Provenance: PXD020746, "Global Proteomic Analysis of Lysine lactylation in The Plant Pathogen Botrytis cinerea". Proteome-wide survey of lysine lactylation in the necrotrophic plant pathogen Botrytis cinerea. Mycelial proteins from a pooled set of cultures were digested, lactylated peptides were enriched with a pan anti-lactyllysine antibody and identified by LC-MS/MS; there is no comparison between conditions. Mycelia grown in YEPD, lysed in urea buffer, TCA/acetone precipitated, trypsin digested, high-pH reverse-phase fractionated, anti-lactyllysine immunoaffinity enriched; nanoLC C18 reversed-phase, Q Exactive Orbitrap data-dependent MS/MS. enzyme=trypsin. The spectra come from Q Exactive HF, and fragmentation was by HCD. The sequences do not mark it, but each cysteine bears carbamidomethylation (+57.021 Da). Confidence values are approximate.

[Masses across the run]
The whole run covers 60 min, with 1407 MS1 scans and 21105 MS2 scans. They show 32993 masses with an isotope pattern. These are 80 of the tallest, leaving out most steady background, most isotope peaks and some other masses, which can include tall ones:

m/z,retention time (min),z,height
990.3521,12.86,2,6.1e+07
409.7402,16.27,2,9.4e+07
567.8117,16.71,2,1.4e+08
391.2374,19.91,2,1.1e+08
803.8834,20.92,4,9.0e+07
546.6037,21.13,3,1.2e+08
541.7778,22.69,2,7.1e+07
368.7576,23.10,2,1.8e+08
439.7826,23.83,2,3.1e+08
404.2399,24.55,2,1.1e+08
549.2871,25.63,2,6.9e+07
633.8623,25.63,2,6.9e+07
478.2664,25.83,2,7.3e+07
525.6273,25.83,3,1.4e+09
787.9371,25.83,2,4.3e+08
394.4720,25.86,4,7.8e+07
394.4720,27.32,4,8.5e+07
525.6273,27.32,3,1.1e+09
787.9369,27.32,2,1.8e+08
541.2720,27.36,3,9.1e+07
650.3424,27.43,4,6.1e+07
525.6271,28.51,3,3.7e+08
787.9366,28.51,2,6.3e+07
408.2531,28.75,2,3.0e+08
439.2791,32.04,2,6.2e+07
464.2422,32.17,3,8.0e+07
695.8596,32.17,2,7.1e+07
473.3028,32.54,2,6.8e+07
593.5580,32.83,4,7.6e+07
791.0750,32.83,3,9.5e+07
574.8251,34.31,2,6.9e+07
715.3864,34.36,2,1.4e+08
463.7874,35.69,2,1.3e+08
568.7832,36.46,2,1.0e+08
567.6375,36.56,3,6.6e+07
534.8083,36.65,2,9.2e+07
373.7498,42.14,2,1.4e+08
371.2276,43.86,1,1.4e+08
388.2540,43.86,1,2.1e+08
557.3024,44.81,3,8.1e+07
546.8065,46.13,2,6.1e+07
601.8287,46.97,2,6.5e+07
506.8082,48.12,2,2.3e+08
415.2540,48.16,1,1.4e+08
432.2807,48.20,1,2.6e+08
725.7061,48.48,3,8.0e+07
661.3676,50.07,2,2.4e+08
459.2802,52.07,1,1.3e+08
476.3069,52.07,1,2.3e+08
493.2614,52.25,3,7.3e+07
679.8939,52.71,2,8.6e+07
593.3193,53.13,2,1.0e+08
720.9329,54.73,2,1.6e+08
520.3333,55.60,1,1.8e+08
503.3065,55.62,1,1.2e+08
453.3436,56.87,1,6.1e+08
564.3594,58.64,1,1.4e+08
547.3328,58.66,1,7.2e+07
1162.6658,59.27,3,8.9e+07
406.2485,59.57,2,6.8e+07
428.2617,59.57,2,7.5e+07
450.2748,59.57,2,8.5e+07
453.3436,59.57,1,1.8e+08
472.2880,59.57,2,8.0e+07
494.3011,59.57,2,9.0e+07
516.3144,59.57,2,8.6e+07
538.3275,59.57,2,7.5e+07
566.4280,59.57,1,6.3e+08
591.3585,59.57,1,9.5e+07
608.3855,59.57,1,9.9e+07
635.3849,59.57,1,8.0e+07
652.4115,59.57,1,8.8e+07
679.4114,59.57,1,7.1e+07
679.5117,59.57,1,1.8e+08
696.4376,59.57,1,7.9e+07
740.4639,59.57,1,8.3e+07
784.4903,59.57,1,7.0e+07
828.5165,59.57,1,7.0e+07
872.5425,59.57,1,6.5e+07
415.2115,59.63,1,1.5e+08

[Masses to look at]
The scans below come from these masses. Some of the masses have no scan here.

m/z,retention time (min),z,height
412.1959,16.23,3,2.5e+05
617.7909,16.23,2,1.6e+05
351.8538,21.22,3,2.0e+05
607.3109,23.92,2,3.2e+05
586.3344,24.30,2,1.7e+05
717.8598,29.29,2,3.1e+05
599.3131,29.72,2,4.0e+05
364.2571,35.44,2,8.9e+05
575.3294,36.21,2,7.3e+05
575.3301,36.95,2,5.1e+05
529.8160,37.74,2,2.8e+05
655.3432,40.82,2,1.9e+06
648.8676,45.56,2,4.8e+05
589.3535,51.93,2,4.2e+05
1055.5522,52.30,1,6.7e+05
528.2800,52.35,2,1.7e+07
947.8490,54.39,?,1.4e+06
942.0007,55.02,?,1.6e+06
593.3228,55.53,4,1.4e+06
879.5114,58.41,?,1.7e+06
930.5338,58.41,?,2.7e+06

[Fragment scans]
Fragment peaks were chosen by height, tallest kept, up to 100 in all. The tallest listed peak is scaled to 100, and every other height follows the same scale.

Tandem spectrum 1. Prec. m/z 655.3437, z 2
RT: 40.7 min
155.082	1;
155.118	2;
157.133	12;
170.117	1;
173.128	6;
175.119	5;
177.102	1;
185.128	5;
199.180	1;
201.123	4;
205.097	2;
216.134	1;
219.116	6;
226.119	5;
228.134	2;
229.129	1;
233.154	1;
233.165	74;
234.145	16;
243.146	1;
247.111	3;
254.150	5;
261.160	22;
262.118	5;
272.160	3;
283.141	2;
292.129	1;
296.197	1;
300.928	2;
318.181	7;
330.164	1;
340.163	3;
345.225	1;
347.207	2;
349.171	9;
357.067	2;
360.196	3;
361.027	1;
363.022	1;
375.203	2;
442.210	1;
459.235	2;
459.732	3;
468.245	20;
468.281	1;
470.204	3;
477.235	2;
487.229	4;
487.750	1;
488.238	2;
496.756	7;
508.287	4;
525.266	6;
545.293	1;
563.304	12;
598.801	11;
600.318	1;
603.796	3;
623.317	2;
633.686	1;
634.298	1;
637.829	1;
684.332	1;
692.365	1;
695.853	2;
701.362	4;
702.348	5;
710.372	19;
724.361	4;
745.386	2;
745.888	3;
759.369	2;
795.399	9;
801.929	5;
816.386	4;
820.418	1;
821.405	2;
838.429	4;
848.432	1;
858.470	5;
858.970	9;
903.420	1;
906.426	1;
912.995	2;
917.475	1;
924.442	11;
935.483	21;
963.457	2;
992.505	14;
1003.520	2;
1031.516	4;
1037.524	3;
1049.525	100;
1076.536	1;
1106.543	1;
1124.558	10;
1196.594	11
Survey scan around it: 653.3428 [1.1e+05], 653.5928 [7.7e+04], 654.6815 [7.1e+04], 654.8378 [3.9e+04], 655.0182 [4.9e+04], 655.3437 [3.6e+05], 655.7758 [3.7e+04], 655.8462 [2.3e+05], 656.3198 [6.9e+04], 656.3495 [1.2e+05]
Matched peaks:
m/z 155.082: GP internal
m/z 177.102: FG-28 internal
m/z 205.097: FG internal
m/z 216.134: y2-18
m/z 226.119: PQ internal
m/z 233.165: a2
m/z 234.145: y2
m/z 243.146: b2-18
m/z 261.160: b2
m/z 262.118: FGG internal
m/z 283.141: GPQ internal
m/z 318.181: b3
m/z 330.164: K[+86.0368]D internal
m/z 340.163: GGPQ internal
m/z 347.207: a4
m/z 349.171: y3
m/z 375.203: b4
m/z 459.235: y7-18(2+)
m/z 459.732: y7-17(2+)
m/z 468.245: y7(2+)
m/z 477.235: FK[+86.0368]D internal
m/z 487.750: y8-18(2+)
m/z 488.238: y8-17(2+)
m/z 496.756: y8(2+)
m/z 525.266: y9(2+)
m/z 545.293: y4-18
m/z 563.304: y4
m/z 598.801: y10(2+)
m/z 600.318: b6
m/z 692.365: y5-18
m/z 702.348: PQFK[+86.0368]D internal
m/z 710.372: y5
m/z 820.418: y6-18
m/z 821.405: y6-17
m/z 838.429: y6
m/z 917.475: y7-18
m/z 935.483: y7
m/z 992.505: y8
m/z 1031.516: y9-18
m/z 1049.525: y9
m/z 1076.536: b9
m/z 1196.594: y10
Call: LFGGPQFK[+86.0368]DSK
Chance of being right: 90%

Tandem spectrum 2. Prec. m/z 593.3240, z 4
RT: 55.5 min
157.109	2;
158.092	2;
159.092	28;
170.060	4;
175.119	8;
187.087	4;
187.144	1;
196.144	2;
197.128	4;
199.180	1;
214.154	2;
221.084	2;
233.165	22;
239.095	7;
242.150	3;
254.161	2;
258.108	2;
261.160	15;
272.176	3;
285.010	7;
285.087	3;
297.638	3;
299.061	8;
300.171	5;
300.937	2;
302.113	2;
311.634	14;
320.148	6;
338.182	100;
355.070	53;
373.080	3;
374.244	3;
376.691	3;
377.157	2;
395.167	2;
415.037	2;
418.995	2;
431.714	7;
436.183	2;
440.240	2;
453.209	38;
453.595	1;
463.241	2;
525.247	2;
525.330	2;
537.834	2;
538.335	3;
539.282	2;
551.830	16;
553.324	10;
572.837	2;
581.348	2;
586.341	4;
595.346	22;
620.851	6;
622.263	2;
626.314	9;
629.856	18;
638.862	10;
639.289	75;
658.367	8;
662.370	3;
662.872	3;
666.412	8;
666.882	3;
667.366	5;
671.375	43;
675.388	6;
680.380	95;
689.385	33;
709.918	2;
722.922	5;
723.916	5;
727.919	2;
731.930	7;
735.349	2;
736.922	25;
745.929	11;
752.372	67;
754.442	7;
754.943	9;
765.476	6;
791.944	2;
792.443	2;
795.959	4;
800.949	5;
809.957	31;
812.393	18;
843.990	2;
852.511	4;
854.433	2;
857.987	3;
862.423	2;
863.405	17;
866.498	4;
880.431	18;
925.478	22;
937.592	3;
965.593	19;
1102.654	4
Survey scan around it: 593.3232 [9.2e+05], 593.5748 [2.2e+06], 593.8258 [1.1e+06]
Matched peaks:
m/z 157.109: y1-18
m/z 158.092: y1-17
m/z 159.092: imm. W
m/z 175.119: y1
m/z 214.154: IQ-28 internal
m/z 242.150: IQ internal
m/z 254.161: b2
m/z 272.176: WI-28 internal
m/z 300.171: WI internal
m/z 302.113: WD internal
m/z 311.634: y4-17(2+)
m/z 320.148: y4(2+)
m/z 338.182: y2
m/z 376.691: y5(2+)
m/z 431.714: y6-18(2+)
m/z 436.183: y3-17
m/z 440.240: b3
m/z 453.209: y3
m/z 525.330: a4
m/z 551.830: b9(2+)
m/z 553.324: b4
m/z 586.341: b10-18(2+)
m/z 595.346: b10(2+)
m/z 622.263: y4-17
m/z 629.856: b11-18(2+)
m/z 638.862: b11(2+)
m/z 639.289: y4
m/z 666.412: b5
m/z 680.380: b12-18(2+)
m/z 689.385: b12(2+)
m/z 735.349: y5-17
m/z 736.922: b13-18(2+)
m/z 745.929: b13(2+)
m/z 752.372: y5
m/z 765.476: b6
m/z 800.949: b14-18(2+)
m/z 809.957: b14(2+)
m/z 852.511: b7
m/z 857.987: b15-17(2+)
m/z 862.423: y6-18
m/z 863.405: y6-17
m/z 866.498: b15(2+)
m/z 880.431: y6
m/z 937.592: a8
m/z 965.593: b8
m/z 1102.654: b9
Call: RPWILVSLHSSTIQLWDYR
Chance of being right: 99%

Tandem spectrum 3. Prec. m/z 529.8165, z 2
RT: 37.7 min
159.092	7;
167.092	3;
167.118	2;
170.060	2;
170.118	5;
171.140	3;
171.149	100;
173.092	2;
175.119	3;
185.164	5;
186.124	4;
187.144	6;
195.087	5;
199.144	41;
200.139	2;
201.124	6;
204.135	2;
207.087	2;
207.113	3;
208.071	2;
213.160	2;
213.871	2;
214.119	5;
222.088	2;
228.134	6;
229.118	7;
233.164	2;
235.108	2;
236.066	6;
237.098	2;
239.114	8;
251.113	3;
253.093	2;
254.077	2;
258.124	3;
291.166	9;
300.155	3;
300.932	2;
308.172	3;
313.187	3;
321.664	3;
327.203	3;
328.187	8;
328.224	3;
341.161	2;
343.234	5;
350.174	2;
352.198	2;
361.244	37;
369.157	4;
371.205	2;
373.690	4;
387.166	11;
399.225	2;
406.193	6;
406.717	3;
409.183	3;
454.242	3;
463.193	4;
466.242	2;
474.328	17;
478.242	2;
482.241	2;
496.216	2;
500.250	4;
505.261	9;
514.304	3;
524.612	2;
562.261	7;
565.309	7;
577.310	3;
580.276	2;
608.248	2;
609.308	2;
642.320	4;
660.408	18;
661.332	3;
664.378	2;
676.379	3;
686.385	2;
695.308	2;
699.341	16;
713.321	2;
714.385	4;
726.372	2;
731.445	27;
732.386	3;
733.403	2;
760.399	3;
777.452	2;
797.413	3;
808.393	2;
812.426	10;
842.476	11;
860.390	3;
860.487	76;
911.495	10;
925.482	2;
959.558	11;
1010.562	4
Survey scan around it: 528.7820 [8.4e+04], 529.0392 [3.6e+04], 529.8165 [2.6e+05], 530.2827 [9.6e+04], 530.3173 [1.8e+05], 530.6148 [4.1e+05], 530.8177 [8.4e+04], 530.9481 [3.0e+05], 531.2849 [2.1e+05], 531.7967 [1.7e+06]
Matched peaks:
m/z 159.092: imm. W
m/z 171.149: a2
m/z 199.144: b2
m/z 201.124: VE-28 internal
m/z 229.118: VE internal
m/z 258.124: AW internal
m/z 300.155: VEA internal
m/z 328.187: b3
m/z 328.224: IK[+86.0368] internal
m/z 343.234: y2-18
m/z 361.244: y2
m/z 369.157: EAW-18 internal
m/z 371.205: AWI internal
m/z 387.166: EAW internal
m/z 399.225: b4
m/z 474.328: y3
m/z 500.250: EAWI internal
m/z 514.304: WIK[+86.0368] internal
m/z 660.408: y4
m/z 731.445: y5
m/z 842.476: y6-18
m/z 860.487: y6
m/z 959.558: y7
Call: VVEAWIK[+86.0368]K
Chance of being right: 85%
Next best: VVEAWIKK[+86.0368] 5%
The doubt is over which residue is modified.

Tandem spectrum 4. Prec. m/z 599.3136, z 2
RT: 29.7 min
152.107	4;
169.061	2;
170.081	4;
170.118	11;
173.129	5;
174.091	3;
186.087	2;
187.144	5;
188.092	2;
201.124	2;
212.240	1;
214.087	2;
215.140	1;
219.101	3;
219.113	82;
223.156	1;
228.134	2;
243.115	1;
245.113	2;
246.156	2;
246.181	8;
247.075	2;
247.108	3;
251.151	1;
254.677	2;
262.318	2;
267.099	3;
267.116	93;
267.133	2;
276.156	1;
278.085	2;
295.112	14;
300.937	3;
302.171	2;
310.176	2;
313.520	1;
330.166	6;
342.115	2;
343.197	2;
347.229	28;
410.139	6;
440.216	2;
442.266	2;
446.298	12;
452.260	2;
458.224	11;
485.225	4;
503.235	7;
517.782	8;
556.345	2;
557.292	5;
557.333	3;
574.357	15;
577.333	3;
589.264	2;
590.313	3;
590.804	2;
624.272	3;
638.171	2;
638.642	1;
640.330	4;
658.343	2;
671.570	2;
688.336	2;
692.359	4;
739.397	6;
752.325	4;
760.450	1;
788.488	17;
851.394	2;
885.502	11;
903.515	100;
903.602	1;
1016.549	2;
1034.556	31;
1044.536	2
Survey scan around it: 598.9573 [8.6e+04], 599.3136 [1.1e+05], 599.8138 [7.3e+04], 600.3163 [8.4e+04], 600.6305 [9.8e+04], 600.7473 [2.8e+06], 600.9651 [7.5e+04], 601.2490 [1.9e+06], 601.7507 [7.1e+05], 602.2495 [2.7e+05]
Matched peaks:
m/z 173.129: VT-28 internal
m/z 201.124: VT internal
m/z 215.140: y4-17(2+)
m/z 228.134: QV internal
m/z 246.181: y2
m/z 247.075: MD internal
m/z 267.116: a2
m/z 295.112: b2
m/z 302.171: DK[+86.0368]-28 internal
m/z 330.166: DK[+86.0368] internal
m/z 343.197: K[+86.0368]Q internal
m/z 347.229: y3
m/z 410.139: b3
m/z 442.266: K[+86.0368]QV internal
m/z 446.298: y4
m/z 452.260: y7(2+)
m/z 458.224: DK[+86.0368]Q internal
m/z 517.782: y8(2+)
m/z 556.345: y5-18
m/z 557.292: DK[+86.0368]QV internal
m/z 557.333: y5-17
m/z 574.357: y5
m/z 589.264: MDK[+86.0368]Q internal
m/z 590.313: precursor-18(2+)
m/z 590.804: precursor-17(2+)
m/z 624.272: b4
m/z 752.325: b5
m/z 788.488: y6
m/z 851.394: b6
m/z 885.502: y7-18
m/z 903.515: y7
m/z 1016.549: y8-18
m/z 1034.556: y8
Call: YMDK[+86.0368]QVTVK
Chance of being right: 90%

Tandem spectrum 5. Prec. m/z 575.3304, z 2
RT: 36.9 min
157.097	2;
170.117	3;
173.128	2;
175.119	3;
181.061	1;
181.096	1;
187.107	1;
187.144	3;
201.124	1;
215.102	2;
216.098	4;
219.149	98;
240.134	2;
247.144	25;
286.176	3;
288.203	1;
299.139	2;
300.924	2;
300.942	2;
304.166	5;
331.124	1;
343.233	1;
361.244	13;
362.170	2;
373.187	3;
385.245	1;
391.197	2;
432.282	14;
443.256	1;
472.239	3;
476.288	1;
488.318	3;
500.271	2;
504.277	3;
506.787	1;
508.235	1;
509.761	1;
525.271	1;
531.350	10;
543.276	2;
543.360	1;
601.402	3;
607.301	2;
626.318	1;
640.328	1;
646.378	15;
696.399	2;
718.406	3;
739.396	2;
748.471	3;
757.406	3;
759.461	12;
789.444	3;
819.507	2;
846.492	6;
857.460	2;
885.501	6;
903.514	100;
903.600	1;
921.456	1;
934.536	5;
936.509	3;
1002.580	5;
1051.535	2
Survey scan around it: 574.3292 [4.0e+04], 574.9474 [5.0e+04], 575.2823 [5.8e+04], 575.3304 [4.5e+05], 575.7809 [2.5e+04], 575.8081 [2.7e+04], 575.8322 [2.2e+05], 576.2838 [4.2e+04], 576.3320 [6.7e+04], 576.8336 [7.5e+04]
Matched peaks:
m/z 157.097: VG internal
m/z 173.128: SI-28 internal
m/z 187.107: DV-28 internal
m/z 201.124: SI internal
m/z 215.102: DV internal
m/z 219.149: a2
m/z 247.144: b2
m/z 286.176: AK[+86.0368] internal
m/z 304.166: b3
m/z 343.233: y2-18
m/z 361.244: y2
m/z 373.187: b4-18
m/z 385.245: VAK[+86.0368] internal
m/z 391.197: b4
m/z 432.282: y3
m/z 443.256: y8-18(2+)
m/z 476.288: a5
m/z 500.271: DVAK[+86.0368] internal
m/z 504.277: b5
m/z 531.350: y4
m/z 646.378: y5
m/z 759.461: y6
m/z 846.492: y7
m/z 885.501: y8-18
m/z 903.514: y8
m/z 1002.580: y9
Call: FVGSIDVAK[+86.0368]K
Chance of being right: 90%

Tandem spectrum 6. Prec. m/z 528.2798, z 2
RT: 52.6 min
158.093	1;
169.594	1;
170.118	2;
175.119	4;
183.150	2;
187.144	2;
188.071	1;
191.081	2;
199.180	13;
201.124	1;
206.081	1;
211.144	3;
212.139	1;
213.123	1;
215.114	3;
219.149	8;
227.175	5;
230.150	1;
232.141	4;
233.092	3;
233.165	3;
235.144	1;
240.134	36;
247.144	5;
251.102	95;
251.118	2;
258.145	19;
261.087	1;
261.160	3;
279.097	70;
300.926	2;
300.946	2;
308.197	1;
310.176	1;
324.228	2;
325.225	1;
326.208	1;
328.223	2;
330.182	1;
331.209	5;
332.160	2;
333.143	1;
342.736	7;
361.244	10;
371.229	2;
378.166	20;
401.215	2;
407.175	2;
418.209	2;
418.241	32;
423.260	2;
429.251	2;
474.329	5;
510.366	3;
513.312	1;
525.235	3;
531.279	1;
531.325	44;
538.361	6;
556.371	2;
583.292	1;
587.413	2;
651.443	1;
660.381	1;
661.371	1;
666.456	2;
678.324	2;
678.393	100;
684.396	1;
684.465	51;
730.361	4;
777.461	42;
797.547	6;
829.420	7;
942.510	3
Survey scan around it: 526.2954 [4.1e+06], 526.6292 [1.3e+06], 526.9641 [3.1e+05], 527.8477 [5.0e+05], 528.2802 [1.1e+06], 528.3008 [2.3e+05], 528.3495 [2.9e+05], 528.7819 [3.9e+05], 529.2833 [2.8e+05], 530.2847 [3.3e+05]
Matched peaks:
m/z 158.093: y1-17
m/z 175.119: y1
m/z 201.124: LS internal
m/z 215.114: y2-17
m/z 219.149: VF-28 internal
m/z 232.141: y2
m/z 233.165: FL-28 internal
m/z 247.144: VF internal
m/z 251.102: a2
m/z 261.087: b2-18
m/z 261.160: FL internal
m/z 279.097: b2
m/z 331.209: y3
m/z 378.166: b3
m/z 401.215: y4-17
m/z 418.241: y4
m/z 513.312: y5-18
m/z 525.235: b4
m/z 531.325: y5
m/z 660.381: y6-18
m/z 661.371: y6-17
m/z 678.393: y6
m/z 777.461: y7
Call: DYVFLSVGR
Chance of being right: 99%

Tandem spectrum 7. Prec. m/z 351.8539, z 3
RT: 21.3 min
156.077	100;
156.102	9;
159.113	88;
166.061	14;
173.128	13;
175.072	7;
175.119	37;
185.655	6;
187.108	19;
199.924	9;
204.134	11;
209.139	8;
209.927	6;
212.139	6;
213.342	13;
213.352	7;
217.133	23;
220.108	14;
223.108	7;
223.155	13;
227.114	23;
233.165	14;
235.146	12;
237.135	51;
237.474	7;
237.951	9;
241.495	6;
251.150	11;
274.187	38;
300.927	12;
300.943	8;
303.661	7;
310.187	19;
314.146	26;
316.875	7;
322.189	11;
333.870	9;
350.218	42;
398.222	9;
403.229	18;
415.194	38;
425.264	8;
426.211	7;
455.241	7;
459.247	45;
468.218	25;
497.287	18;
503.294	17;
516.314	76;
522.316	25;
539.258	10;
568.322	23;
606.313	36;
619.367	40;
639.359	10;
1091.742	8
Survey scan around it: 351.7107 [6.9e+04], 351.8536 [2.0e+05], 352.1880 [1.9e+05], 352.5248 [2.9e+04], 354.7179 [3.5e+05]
Matched peaks:
m/z 156.077: y1
m/z 209.139: a2
m/z 227.114: y2
m/z 237.135: b2
m/z 314.146: y3
m/z 350.218: b3
m/z 415.194: y4
m/z 468.218: y5-18
m/z 497.287: b4
m/z 539.258: y6-18
m/z 568.322: b5
m/z 639.359: b6
Call: VHIFAATSAH
Chance of being right: 99%

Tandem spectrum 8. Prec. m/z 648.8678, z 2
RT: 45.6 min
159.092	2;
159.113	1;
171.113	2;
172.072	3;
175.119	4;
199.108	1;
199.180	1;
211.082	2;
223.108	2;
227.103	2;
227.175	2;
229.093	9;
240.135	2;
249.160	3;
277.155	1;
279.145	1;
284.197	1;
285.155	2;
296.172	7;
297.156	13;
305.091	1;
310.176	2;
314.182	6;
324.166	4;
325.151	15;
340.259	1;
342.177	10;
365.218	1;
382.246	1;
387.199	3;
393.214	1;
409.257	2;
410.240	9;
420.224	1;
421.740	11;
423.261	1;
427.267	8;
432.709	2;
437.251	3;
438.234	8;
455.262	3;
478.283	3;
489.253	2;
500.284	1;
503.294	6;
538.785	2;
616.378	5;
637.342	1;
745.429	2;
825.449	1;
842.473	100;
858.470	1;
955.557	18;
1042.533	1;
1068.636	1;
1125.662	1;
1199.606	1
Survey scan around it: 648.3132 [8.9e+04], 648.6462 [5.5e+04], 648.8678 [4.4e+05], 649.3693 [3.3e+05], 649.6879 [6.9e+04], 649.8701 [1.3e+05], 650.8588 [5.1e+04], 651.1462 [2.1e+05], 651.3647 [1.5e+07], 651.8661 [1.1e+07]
Matched peaks:
m/z 171.113: GL internal
m/z 172.072: b2
m/z 175.119: y1
m/z 199.108: PE-28 internal
m/z 199.180: LL-28 internal
m/z 211.082: b3-18
m/z 227.103: PE internal
m/z 227.175: LL internal
m/z 229.093: b3
m/z 284.197: GLL internal
m/z 285.155: NGL internal
m/z 314.182: a4
m/z 324.166: b4-18
m/z 325.151: b4-17
m/z 342.177: b4
m/z 421.740: y7(2+)
m/z 427.267: a5
m/z 437.251: b5-18
m/z 438.234: b5-17
m/z 455.262: b5
m/z 478.283: y8(2+)
m/z 503.294: y4
m/z 616.378: y5
m/z 825.449: y7-17
m/z 842.473: y7
m/z 955.557: y8
m/z 1068.636: y9
m/z 1125.662: y10
Call: GNGLLPELGGK[+86.0368]R
Chance of being right: 85%

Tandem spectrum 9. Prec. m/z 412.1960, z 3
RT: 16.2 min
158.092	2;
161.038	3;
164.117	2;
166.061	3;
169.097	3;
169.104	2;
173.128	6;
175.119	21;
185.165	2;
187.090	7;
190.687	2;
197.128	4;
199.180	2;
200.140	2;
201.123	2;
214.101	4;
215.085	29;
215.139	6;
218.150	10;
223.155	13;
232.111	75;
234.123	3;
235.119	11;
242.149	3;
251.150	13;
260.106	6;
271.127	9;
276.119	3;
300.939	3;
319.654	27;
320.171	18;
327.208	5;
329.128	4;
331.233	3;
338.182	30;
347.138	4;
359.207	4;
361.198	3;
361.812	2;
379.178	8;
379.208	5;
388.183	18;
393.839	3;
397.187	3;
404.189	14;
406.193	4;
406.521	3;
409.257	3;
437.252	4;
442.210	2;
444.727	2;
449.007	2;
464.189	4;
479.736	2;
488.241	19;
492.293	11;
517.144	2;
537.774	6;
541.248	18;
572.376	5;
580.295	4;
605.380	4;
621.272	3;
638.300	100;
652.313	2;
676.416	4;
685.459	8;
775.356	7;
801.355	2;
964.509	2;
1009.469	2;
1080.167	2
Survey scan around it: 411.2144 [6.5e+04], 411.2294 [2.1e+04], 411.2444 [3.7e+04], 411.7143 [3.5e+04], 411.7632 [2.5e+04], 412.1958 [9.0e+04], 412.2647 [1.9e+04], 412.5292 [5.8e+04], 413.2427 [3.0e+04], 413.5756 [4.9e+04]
Matched peaks:
m/z 158.092: y1-17
m/z 173.128: SL-28 internal
m/z 175.119: y1
m/z 201.123: SL internal
m/z 223.155: LH-28 internal
m/z 232.111: a2
m/z 235.119: HP internal
m/z 251.150: LH internal
m/z 260.106: b2
m/z 271.127: y4(2+)
m/z 319.654: y5(2+)
m/z 320.171: SLH-18 internal
m/z 329.128: b3-18
m/z 338.182: SLH internal
m/z 347.138: b3
m/z 379.178: y6-18(2+)
m/z 388.183: y6(2+)
m/z 404.189: y3
m/z 406.193: precursor-18(3+)
m/z 406.521: precursor-17(3+)
m/z 437.252: VSLH internal
m/z 442.210: b4-18
m/z 444.727: y7(2+)
m/z 464.189: PHND internal
m/z 488.241: y8(2+)
m/z 537.774: y9(2+)
m/z 541.248: y4
m/z 621.272: y5-17
m/z 638.300: y5
m/z 775.356: y6
Call: CVSLHPHNDR
Chance of being right: 99%

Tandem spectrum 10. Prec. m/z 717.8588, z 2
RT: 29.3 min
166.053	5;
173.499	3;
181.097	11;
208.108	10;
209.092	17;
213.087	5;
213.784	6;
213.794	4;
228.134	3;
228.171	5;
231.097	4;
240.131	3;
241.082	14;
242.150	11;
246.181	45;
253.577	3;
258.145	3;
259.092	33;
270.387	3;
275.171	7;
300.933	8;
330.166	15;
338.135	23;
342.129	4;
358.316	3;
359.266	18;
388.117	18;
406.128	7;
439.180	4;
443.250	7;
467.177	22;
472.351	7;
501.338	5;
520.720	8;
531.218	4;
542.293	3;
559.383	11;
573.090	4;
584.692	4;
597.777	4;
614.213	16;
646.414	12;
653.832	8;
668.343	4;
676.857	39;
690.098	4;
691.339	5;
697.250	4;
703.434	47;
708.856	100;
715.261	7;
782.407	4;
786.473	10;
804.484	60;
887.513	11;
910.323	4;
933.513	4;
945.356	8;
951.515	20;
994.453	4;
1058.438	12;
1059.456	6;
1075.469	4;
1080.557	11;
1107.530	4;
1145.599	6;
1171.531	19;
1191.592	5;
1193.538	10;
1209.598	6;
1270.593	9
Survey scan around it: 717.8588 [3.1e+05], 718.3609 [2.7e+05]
Matched peaks:
m/z 208.108: b2-18
m/z 209.092: b2-17
m/z 228.171: y2-18
m/z 231.097: EE-28 internal
m/z 241.082: EE-18 internal
m/z 246.181: y2
m/z 259.092: EE internal
m/z 338.135: b3-17
m/z 359.266: y3
m/z 388.117: EEM[+15.9949]-18 internal
m/z 406.128: EEM[+15.9949] internal
m/z 467.177: b4-17
m/z 472.351: y4
m/z 559.383: y5
m/z 614.213: b5-17
m/z 646.414: y6
m/z 653.832: y12(2+)
m/z 703.434: y7
m/z 708.856: precursor-18(2+)
m/z 715.261: b6-17
m/z 786.473: y8-18
m/z 804.484: y8
m/z 933.513: y9-18
m/z 945.356: b9-18
m/z 951.515: y9
m/z 1058.438: b10-18
m/z 1080.557: y10
m/z 1145.599: y11-64
m/z 1171.531: b11-18
m/z 1191.592: y11-18
m/z 1209.598: y11
m/z 1270.593: b12-18
Call: QPEEM[+15.9949]TGSSLLVK
Chance of being right: 99%

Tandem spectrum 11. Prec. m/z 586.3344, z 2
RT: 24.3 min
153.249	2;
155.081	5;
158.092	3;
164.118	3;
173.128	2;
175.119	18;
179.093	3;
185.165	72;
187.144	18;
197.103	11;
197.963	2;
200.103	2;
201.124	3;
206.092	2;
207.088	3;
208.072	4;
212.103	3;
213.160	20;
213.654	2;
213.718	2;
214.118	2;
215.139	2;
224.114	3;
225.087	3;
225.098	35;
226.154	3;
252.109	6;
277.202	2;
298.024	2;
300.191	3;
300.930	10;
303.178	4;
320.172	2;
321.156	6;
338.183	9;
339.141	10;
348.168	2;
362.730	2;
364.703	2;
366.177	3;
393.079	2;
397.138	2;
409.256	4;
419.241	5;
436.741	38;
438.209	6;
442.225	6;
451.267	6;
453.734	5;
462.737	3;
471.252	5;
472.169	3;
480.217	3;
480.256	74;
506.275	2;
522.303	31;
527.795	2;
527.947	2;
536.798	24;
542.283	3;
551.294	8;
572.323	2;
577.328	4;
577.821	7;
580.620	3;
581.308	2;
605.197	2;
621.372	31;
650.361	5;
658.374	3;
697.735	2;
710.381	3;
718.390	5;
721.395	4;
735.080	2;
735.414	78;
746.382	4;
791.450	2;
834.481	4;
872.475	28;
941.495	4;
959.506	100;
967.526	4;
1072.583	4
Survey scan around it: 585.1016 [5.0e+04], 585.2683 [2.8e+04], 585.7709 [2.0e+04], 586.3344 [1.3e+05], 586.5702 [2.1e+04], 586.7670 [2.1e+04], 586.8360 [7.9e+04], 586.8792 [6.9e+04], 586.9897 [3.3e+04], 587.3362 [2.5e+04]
Matched peaks:
m/z 158.092: y1-17
m/z 173.128: IS-28 internal
m/z 175.119: y1
m/z 185.165: a2
m/z 197.103: SH-28 internal
m/z 201.124: IS internal
m/z 207.088: SH-18 internal
m/z 213.160: b2
m/z 214.118: NV internal
m/z 224.114: HN-28 internal
m/z 225.098: SH internal
m/z 252.109: HN internal
m/z 300.191: b3
m/z 320.172: y2-18
m/z 321.156: y2-17
m/z 338.183: y2
m/z 339.141: SHN internal
m/z 419.241: b4-18
m/z 436.741: y7(2+)
m/z 438.209: SHNV internal
m/z 451.267: y3
m/z 471.252: y8-18(2+)
m/z 480.256: y8(2+)
m/z 522.303: y4
m/z 527.795: y9-18(2+)
m/z 536.798: y9(2+)
m/z 551.294: b5
m/z 577.328: precursor-18(2+)
m/z 577.821: precursor-17(2+)
m/z 621.372: y5
m/z 650.361: b6
m/z 718.390: y6-17
m/z 721.395: b7
m/z 735.414: y6
m/z 834.481: b8
m/z 872.475: y7
m/z 941.495: y8-18
m/z 959.506: y8
m/z 1072.583: y9
Call: VISHNVAIYR
Chance of being right: 99%

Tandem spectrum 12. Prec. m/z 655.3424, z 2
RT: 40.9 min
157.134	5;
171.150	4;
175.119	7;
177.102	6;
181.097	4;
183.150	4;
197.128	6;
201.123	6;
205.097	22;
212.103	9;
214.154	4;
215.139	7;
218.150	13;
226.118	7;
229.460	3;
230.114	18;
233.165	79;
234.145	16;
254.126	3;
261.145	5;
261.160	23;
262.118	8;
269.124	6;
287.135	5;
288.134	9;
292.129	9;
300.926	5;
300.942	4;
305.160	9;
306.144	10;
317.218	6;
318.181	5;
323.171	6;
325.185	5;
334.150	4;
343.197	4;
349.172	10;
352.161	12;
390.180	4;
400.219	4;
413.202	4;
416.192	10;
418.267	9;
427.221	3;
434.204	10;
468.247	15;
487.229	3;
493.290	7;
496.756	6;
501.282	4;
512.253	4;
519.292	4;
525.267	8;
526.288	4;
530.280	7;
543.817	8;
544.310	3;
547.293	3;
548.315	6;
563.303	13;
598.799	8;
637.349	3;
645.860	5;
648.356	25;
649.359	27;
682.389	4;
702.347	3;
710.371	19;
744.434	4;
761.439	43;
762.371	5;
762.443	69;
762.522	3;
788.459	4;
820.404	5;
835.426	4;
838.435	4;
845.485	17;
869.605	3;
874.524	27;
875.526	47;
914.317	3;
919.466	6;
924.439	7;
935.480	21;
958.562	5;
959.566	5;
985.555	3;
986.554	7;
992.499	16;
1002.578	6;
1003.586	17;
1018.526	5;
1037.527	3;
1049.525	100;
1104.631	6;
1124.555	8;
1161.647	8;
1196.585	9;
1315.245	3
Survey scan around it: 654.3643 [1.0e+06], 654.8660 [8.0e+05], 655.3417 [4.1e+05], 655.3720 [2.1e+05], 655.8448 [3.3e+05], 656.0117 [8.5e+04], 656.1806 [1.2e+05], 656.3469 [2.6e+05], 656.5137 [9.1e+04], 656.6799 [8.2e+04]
Same precursor as scan 1 and at about the same time. Shared peaks include that scan's y7, y7(2+), y8, y8(2+), y9, y9(2+), y10 and y10(2+).
Matched peaks:
m/z 212.103: GGP internal
m/z 233.165: a2
m/z 234.145: y2
m/z 261.160: b2
m/z 262.118: FGG internal
m/z 318.181: b3
m/z 349.172: y3
m/z 468.247: y7(2+)
m/z 496.756: y8(2+)
m/z 525.267: y9(2+)
m/z 563.303: y4
m/z 598.799: y10(2+)
m/z 702.347: PQFK[+86.0368]D internal
m/z 710.371: y5
m/z 838.435: y6
m/z 935.480: y7
m/z 992.499: y8
m/z 1049.525: y9
m/z 1196.585: y10
Call: LFGGPQFK[+86.0368]DSK
Chance of being right: 90%

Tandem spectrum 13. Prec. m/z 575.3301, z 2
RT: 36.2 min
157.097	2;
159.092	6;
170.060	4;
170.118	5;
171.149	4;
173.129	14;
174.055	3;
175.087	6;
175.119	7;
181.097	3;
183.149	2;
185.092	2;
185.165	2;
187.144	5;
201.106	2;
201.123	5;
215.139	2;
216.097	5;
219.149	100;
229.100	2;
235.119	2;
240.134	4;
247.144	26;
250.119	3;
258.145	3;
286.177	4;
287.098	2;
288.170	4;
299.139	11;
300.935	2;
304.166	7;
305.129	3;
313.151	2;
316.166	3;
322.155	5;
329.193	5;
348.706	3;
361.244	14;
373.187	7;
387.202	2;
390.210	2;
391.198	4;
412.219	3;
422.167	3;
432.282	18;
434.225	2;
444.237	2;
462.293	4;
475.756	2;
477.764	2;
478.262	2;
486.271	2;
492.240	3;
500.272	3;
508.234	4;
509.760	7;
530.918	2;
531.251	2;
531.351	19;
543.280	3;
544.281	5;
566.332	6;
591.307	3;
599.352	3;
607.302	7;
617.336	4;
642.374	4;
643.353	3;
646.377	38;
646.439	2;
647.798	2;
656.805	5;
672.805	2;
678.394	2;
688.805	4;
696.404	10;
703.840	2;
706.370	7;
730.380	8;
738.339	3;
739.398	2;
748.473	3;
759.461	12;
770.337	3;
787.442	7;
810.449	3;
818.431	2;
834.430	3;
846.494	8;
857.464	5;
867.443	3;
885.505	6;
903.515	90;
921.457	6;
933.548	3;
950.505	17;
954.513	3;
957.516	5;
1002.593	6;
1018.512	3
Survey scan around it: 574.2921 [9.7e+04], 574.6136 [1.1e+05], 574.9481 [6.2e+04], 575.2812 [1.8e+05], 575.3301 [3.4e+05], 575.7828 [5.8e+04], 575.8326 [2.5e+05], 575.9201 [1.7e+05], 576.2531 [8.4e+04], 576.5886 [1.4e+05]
Same precursor as scan 5. Shared peaks include scan 5's b4, y2, y3, y4, y5, y6, y7 and y8.
Matched peaks:
m/z 157.097: VG internal
m/z 173.129: SI-28 internal
m/z 201.123: SI internal
m/z 219.149: a2
m/z 240.134: GSI-18 internal
m/z 247.144: b2
m/z 258.145: GSI internal
m/z 286.177: AK[+86.0368] internal
m/z 304.166: b3
m/z 361.244: y2
m/z 373.187: b4-18
m/z 391.198: b4
m/z 432.282: y3
m/z 486.271: b5-18
m/z 500.272: DVAK[+86.0368] internal
m/z 531.351: y4
m/z 646.377: y5
m/z 759.461: y6
m/z 846.494: y7
m/z 885.505: y8-18
m/z 903.515: y8
Call: FVGSIDVAK[+86.0368]K
Chance of being right: 85%

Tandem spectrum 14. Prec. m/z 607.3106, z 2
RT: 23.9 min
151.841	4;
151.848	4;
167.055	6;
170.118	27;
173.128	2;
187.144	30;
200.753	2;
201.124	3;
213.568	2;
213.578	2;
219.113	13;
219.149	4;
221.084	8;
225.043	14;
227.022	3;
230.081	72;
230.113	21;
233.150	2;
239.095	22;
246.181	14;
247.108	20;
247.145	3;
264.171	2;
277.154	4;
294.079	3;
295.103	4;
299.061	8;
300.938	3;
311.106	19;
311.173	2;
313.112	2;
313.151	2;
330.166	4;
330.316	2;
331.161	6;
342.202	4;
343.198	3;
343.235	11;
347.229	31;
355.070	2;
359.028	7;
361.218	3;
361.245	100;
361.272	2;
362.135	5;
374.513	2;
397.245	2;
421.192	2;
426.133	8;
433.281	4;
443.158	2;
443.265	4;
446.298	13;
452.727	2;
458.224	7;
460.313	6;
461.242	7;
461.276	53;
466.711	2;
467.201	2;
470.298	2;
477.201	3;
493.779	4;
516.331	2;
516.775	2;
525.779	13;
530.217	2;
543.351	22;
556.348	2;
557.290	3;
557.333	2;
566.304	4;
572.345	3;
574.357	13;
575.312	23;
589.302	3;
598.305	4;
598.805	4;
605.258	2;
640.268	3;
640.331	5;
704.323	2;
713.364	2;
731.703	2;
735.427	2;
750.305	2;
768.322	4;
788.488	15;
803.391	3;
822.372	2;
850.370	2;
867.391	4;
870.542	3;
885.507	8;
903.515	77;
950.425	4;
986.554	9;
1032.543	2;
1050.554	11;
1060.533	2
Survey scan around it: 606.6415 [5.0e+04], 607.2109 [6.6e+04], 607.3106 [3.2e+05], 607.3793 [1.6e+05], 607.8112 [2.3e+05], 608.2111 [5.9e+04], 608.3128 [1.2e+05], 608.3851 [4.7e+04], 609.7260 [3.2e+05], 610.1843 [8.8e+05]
Against scan 4, the neutral mass is about 15.99 Da heavier. Shared peaks include that scan's y2, y3, y4, y5, y6 and y7. Moved by the same mass: that scan's b2 to 311.106, b3 to 426.133, b4 to 640.268, b5 to 768.322, b6 to 867.391.
Matched peaks:
m/z 246.181: y2
m/z 247.108: b2-64
m/z 311.106: b2
m/z 347.229: y3
m/z 362.135: b3-64
m/z 426.133: b3
m/z 446.298: y4
m/z 458.224: DK[+86.0368]Q internal
m/z 477.201: M[+15.9949]DK[+86.0368] internal
m/z 493.779: y8-64(2+)
m/z 516.775: y8-18(2+)
m/z 525.779: y8(2+)
m/z 556.348: y5-18
m/z 557.290: DK[+86.0368]QV internal
m/z 557.333: y5-17
m/z 574.357: y5
m/z 575.312: precursor-64(2+)
m/z 598.305: precursor-18(2+)
m/z 598.805: precursor-18(2+)+i
m/z 605.258: M[+15.9949]DK[+86.0368]Q internal
m/z 640.268: b4
m/z 704.323: b5-64
m/z 768.322: b5
m/z 788.488: y6
m/z 803.391: b6-64
m/z 850.370: b6-17
m/z 867.391: b6
m/z 885.507: y7-18
m/z 903.515: y7
m/z 950.425: b7-18
m/z 986.554: y8-64
m/z 1032.543: y8-18
m/z 1050.554: y8
Call: YM[+15.9949]DK[+86.0368]QVTVK
Chance of being right: 90%

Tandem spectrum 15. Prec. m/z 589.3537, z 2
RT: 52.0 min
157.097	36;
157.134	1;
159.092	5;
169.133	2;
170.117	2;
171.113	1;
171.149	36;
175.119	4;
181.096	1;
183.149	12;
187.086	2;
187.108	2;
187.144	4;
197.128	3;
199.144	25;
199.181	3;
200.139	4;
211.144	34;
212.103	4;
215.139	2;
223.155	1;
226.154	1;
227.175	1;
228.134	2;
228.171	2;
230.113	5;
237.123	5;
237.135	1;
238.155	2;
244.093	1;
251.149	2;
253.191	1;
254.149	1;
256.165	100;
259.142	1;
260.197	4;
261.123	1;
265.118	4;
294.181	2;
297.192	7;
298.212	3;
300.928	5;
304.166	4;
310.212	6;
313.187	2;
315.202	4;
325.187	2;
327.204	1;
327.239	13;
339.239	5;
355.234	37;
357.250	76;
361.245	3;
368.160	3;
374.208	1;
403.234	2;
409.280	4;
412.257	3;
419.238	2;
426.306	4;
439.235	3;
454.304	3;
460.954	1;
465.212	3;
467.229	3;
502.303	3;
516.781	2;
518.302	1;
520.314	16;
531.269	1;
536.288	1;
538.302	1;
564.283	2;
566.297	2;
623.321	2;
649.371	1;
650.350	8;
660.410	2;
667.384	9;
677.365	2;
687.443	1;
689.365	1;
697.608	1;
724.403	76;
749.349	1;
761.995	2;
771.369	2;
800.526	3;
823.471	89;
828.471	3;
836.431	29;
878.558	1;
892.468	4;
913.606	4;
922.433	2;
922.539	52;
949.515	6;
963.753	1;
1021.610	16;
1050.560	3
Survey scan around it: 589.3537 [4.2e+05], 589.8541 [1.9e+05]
Matched peaks:
m/z 157.097: b2
m/z 171.149: VV-28 internal
m/z 183.149: PI-28 internal
m/z 199.144: VV internal
m/z 211.144: PI internal
m/z 228.171: a3
m/z 238.155: b3-18
m/z 256.165: b3
m/z 260.197: y2
m/z 261.123: YP internal
m/z 298.212: VVV internal
m/z 304.166: VGF internal
m/z 327.239: a4
m/z 339.239: y3-18
m/z 355.234: b4
m/z 357.250: y3
m/z 368.160: GFY internal
m/z 374.208: YPI internal
m/z 403.234: VVGF internal
m/z 426.306: a5
m/z 454.304: b5
m/z 465.212: GFYP internal
m/z 467.229: VGFY internal
m/z 502.303: y4-18
m/z 520.314: y4
m/z 650.350: y5-17
m/z 667.384: y5
m/z 724.403: y6
m/z 823.471: y7
m/z 922.539: y8
m/z 1021.610: y9
Call: GVVVVGFYPIK
Chance of being right: 99%

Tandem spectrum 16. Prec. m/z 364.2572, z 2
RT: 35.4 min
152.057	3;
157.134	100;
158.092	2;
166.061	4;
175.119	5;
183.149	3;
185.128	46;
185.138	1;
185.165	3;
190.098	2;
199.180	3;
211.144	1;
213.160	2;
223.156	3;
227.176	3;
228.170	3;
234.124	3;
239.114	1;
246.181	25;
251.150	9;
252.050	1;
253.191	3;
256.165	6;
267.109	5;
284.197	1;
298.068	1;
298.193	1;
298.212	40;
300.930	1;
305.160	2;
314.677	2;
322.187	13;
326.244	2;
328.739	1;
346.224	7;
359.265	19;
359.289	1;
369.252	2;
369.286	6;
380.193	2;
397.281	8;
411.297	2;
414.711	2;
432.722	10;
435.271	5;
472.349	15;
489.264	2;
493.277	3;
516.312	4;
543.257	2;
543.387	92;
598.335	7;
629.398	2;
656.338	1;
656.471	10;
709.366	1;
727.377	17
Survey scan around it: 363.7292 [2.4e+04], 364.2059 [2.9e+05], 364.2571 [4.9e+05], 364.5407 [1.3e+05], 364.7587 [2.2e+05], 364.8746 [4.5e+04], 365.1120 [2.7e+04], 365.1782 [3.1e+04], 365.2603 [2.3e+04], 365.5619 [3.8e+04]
Matched peaks:
m/z 157.134: a2
m/z 185.128: b2
m/z 185.165: LV-28 internal
m/z 213.160: LV internal
m/z 228.170: a3
m/z 246.181: y2
m/z 256.165: b3
m/z 298.212: LAI internal
m/z 326.244: ILV internal
m/z 328.739: y6(2+)
m/z 359.265: y3
m/z 369.252: b4
m/z 397.281: AILV internal
m/z 411.297: LAIL internal
m/z 472.349: y4
m/z 543.387: y5
m/z 656.471: y6
Call: ALAILVK
Chance of being right: 45%
Next best: ALALIVK 45%
These differ only by I and L, which have the same mass.
Apparently also in the isolation window: LIHEYLFR (3+, m/z 364.21): y1 175.119, b2 227.176, y2 322.187, y3 435.271, b4 493.277, y4 598.335, b5 656.338, y5 727.377

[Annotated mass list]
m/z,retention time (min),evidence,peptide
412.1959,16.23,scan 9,CVSLHPHNDR
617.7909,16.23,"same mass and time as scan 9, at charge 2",CVSLHPHNDR
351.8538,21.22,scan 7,VHIFAATSAH
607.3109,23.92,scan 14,YM[+15.9949]DK[+86.0368]QVTVK
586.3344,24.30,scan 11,VISHNVAIYR
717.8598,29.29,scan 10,QPEEM[+15.9949]TGSSLLVK
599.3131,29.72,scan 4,YMDK[+86.0368]QVTVK
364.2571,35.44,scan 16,ALAILVK (I or L uncertain)
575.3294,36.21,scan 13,FVGSIDVAK[+86.0368]K
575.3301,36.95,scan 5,FVGSIDVAK[+86.0368]K
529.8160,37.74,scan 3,VVEAWIK[+86.0368]K (site uncertain)
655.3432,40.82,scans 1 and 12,LFGGPQFK[+86.0368]DSK
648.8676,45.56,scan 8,GNGLLPELGGK[+86.0368]R
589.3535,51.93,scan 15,GVVVVGFYPIK
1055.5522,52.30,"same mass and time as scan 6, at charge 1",DYVFLSVGR
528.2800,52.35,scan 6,DYVFLSVGR
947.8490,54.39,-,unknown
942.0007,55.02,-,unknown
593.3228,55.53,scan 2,RPWILVSLHSSTIQLWDYR
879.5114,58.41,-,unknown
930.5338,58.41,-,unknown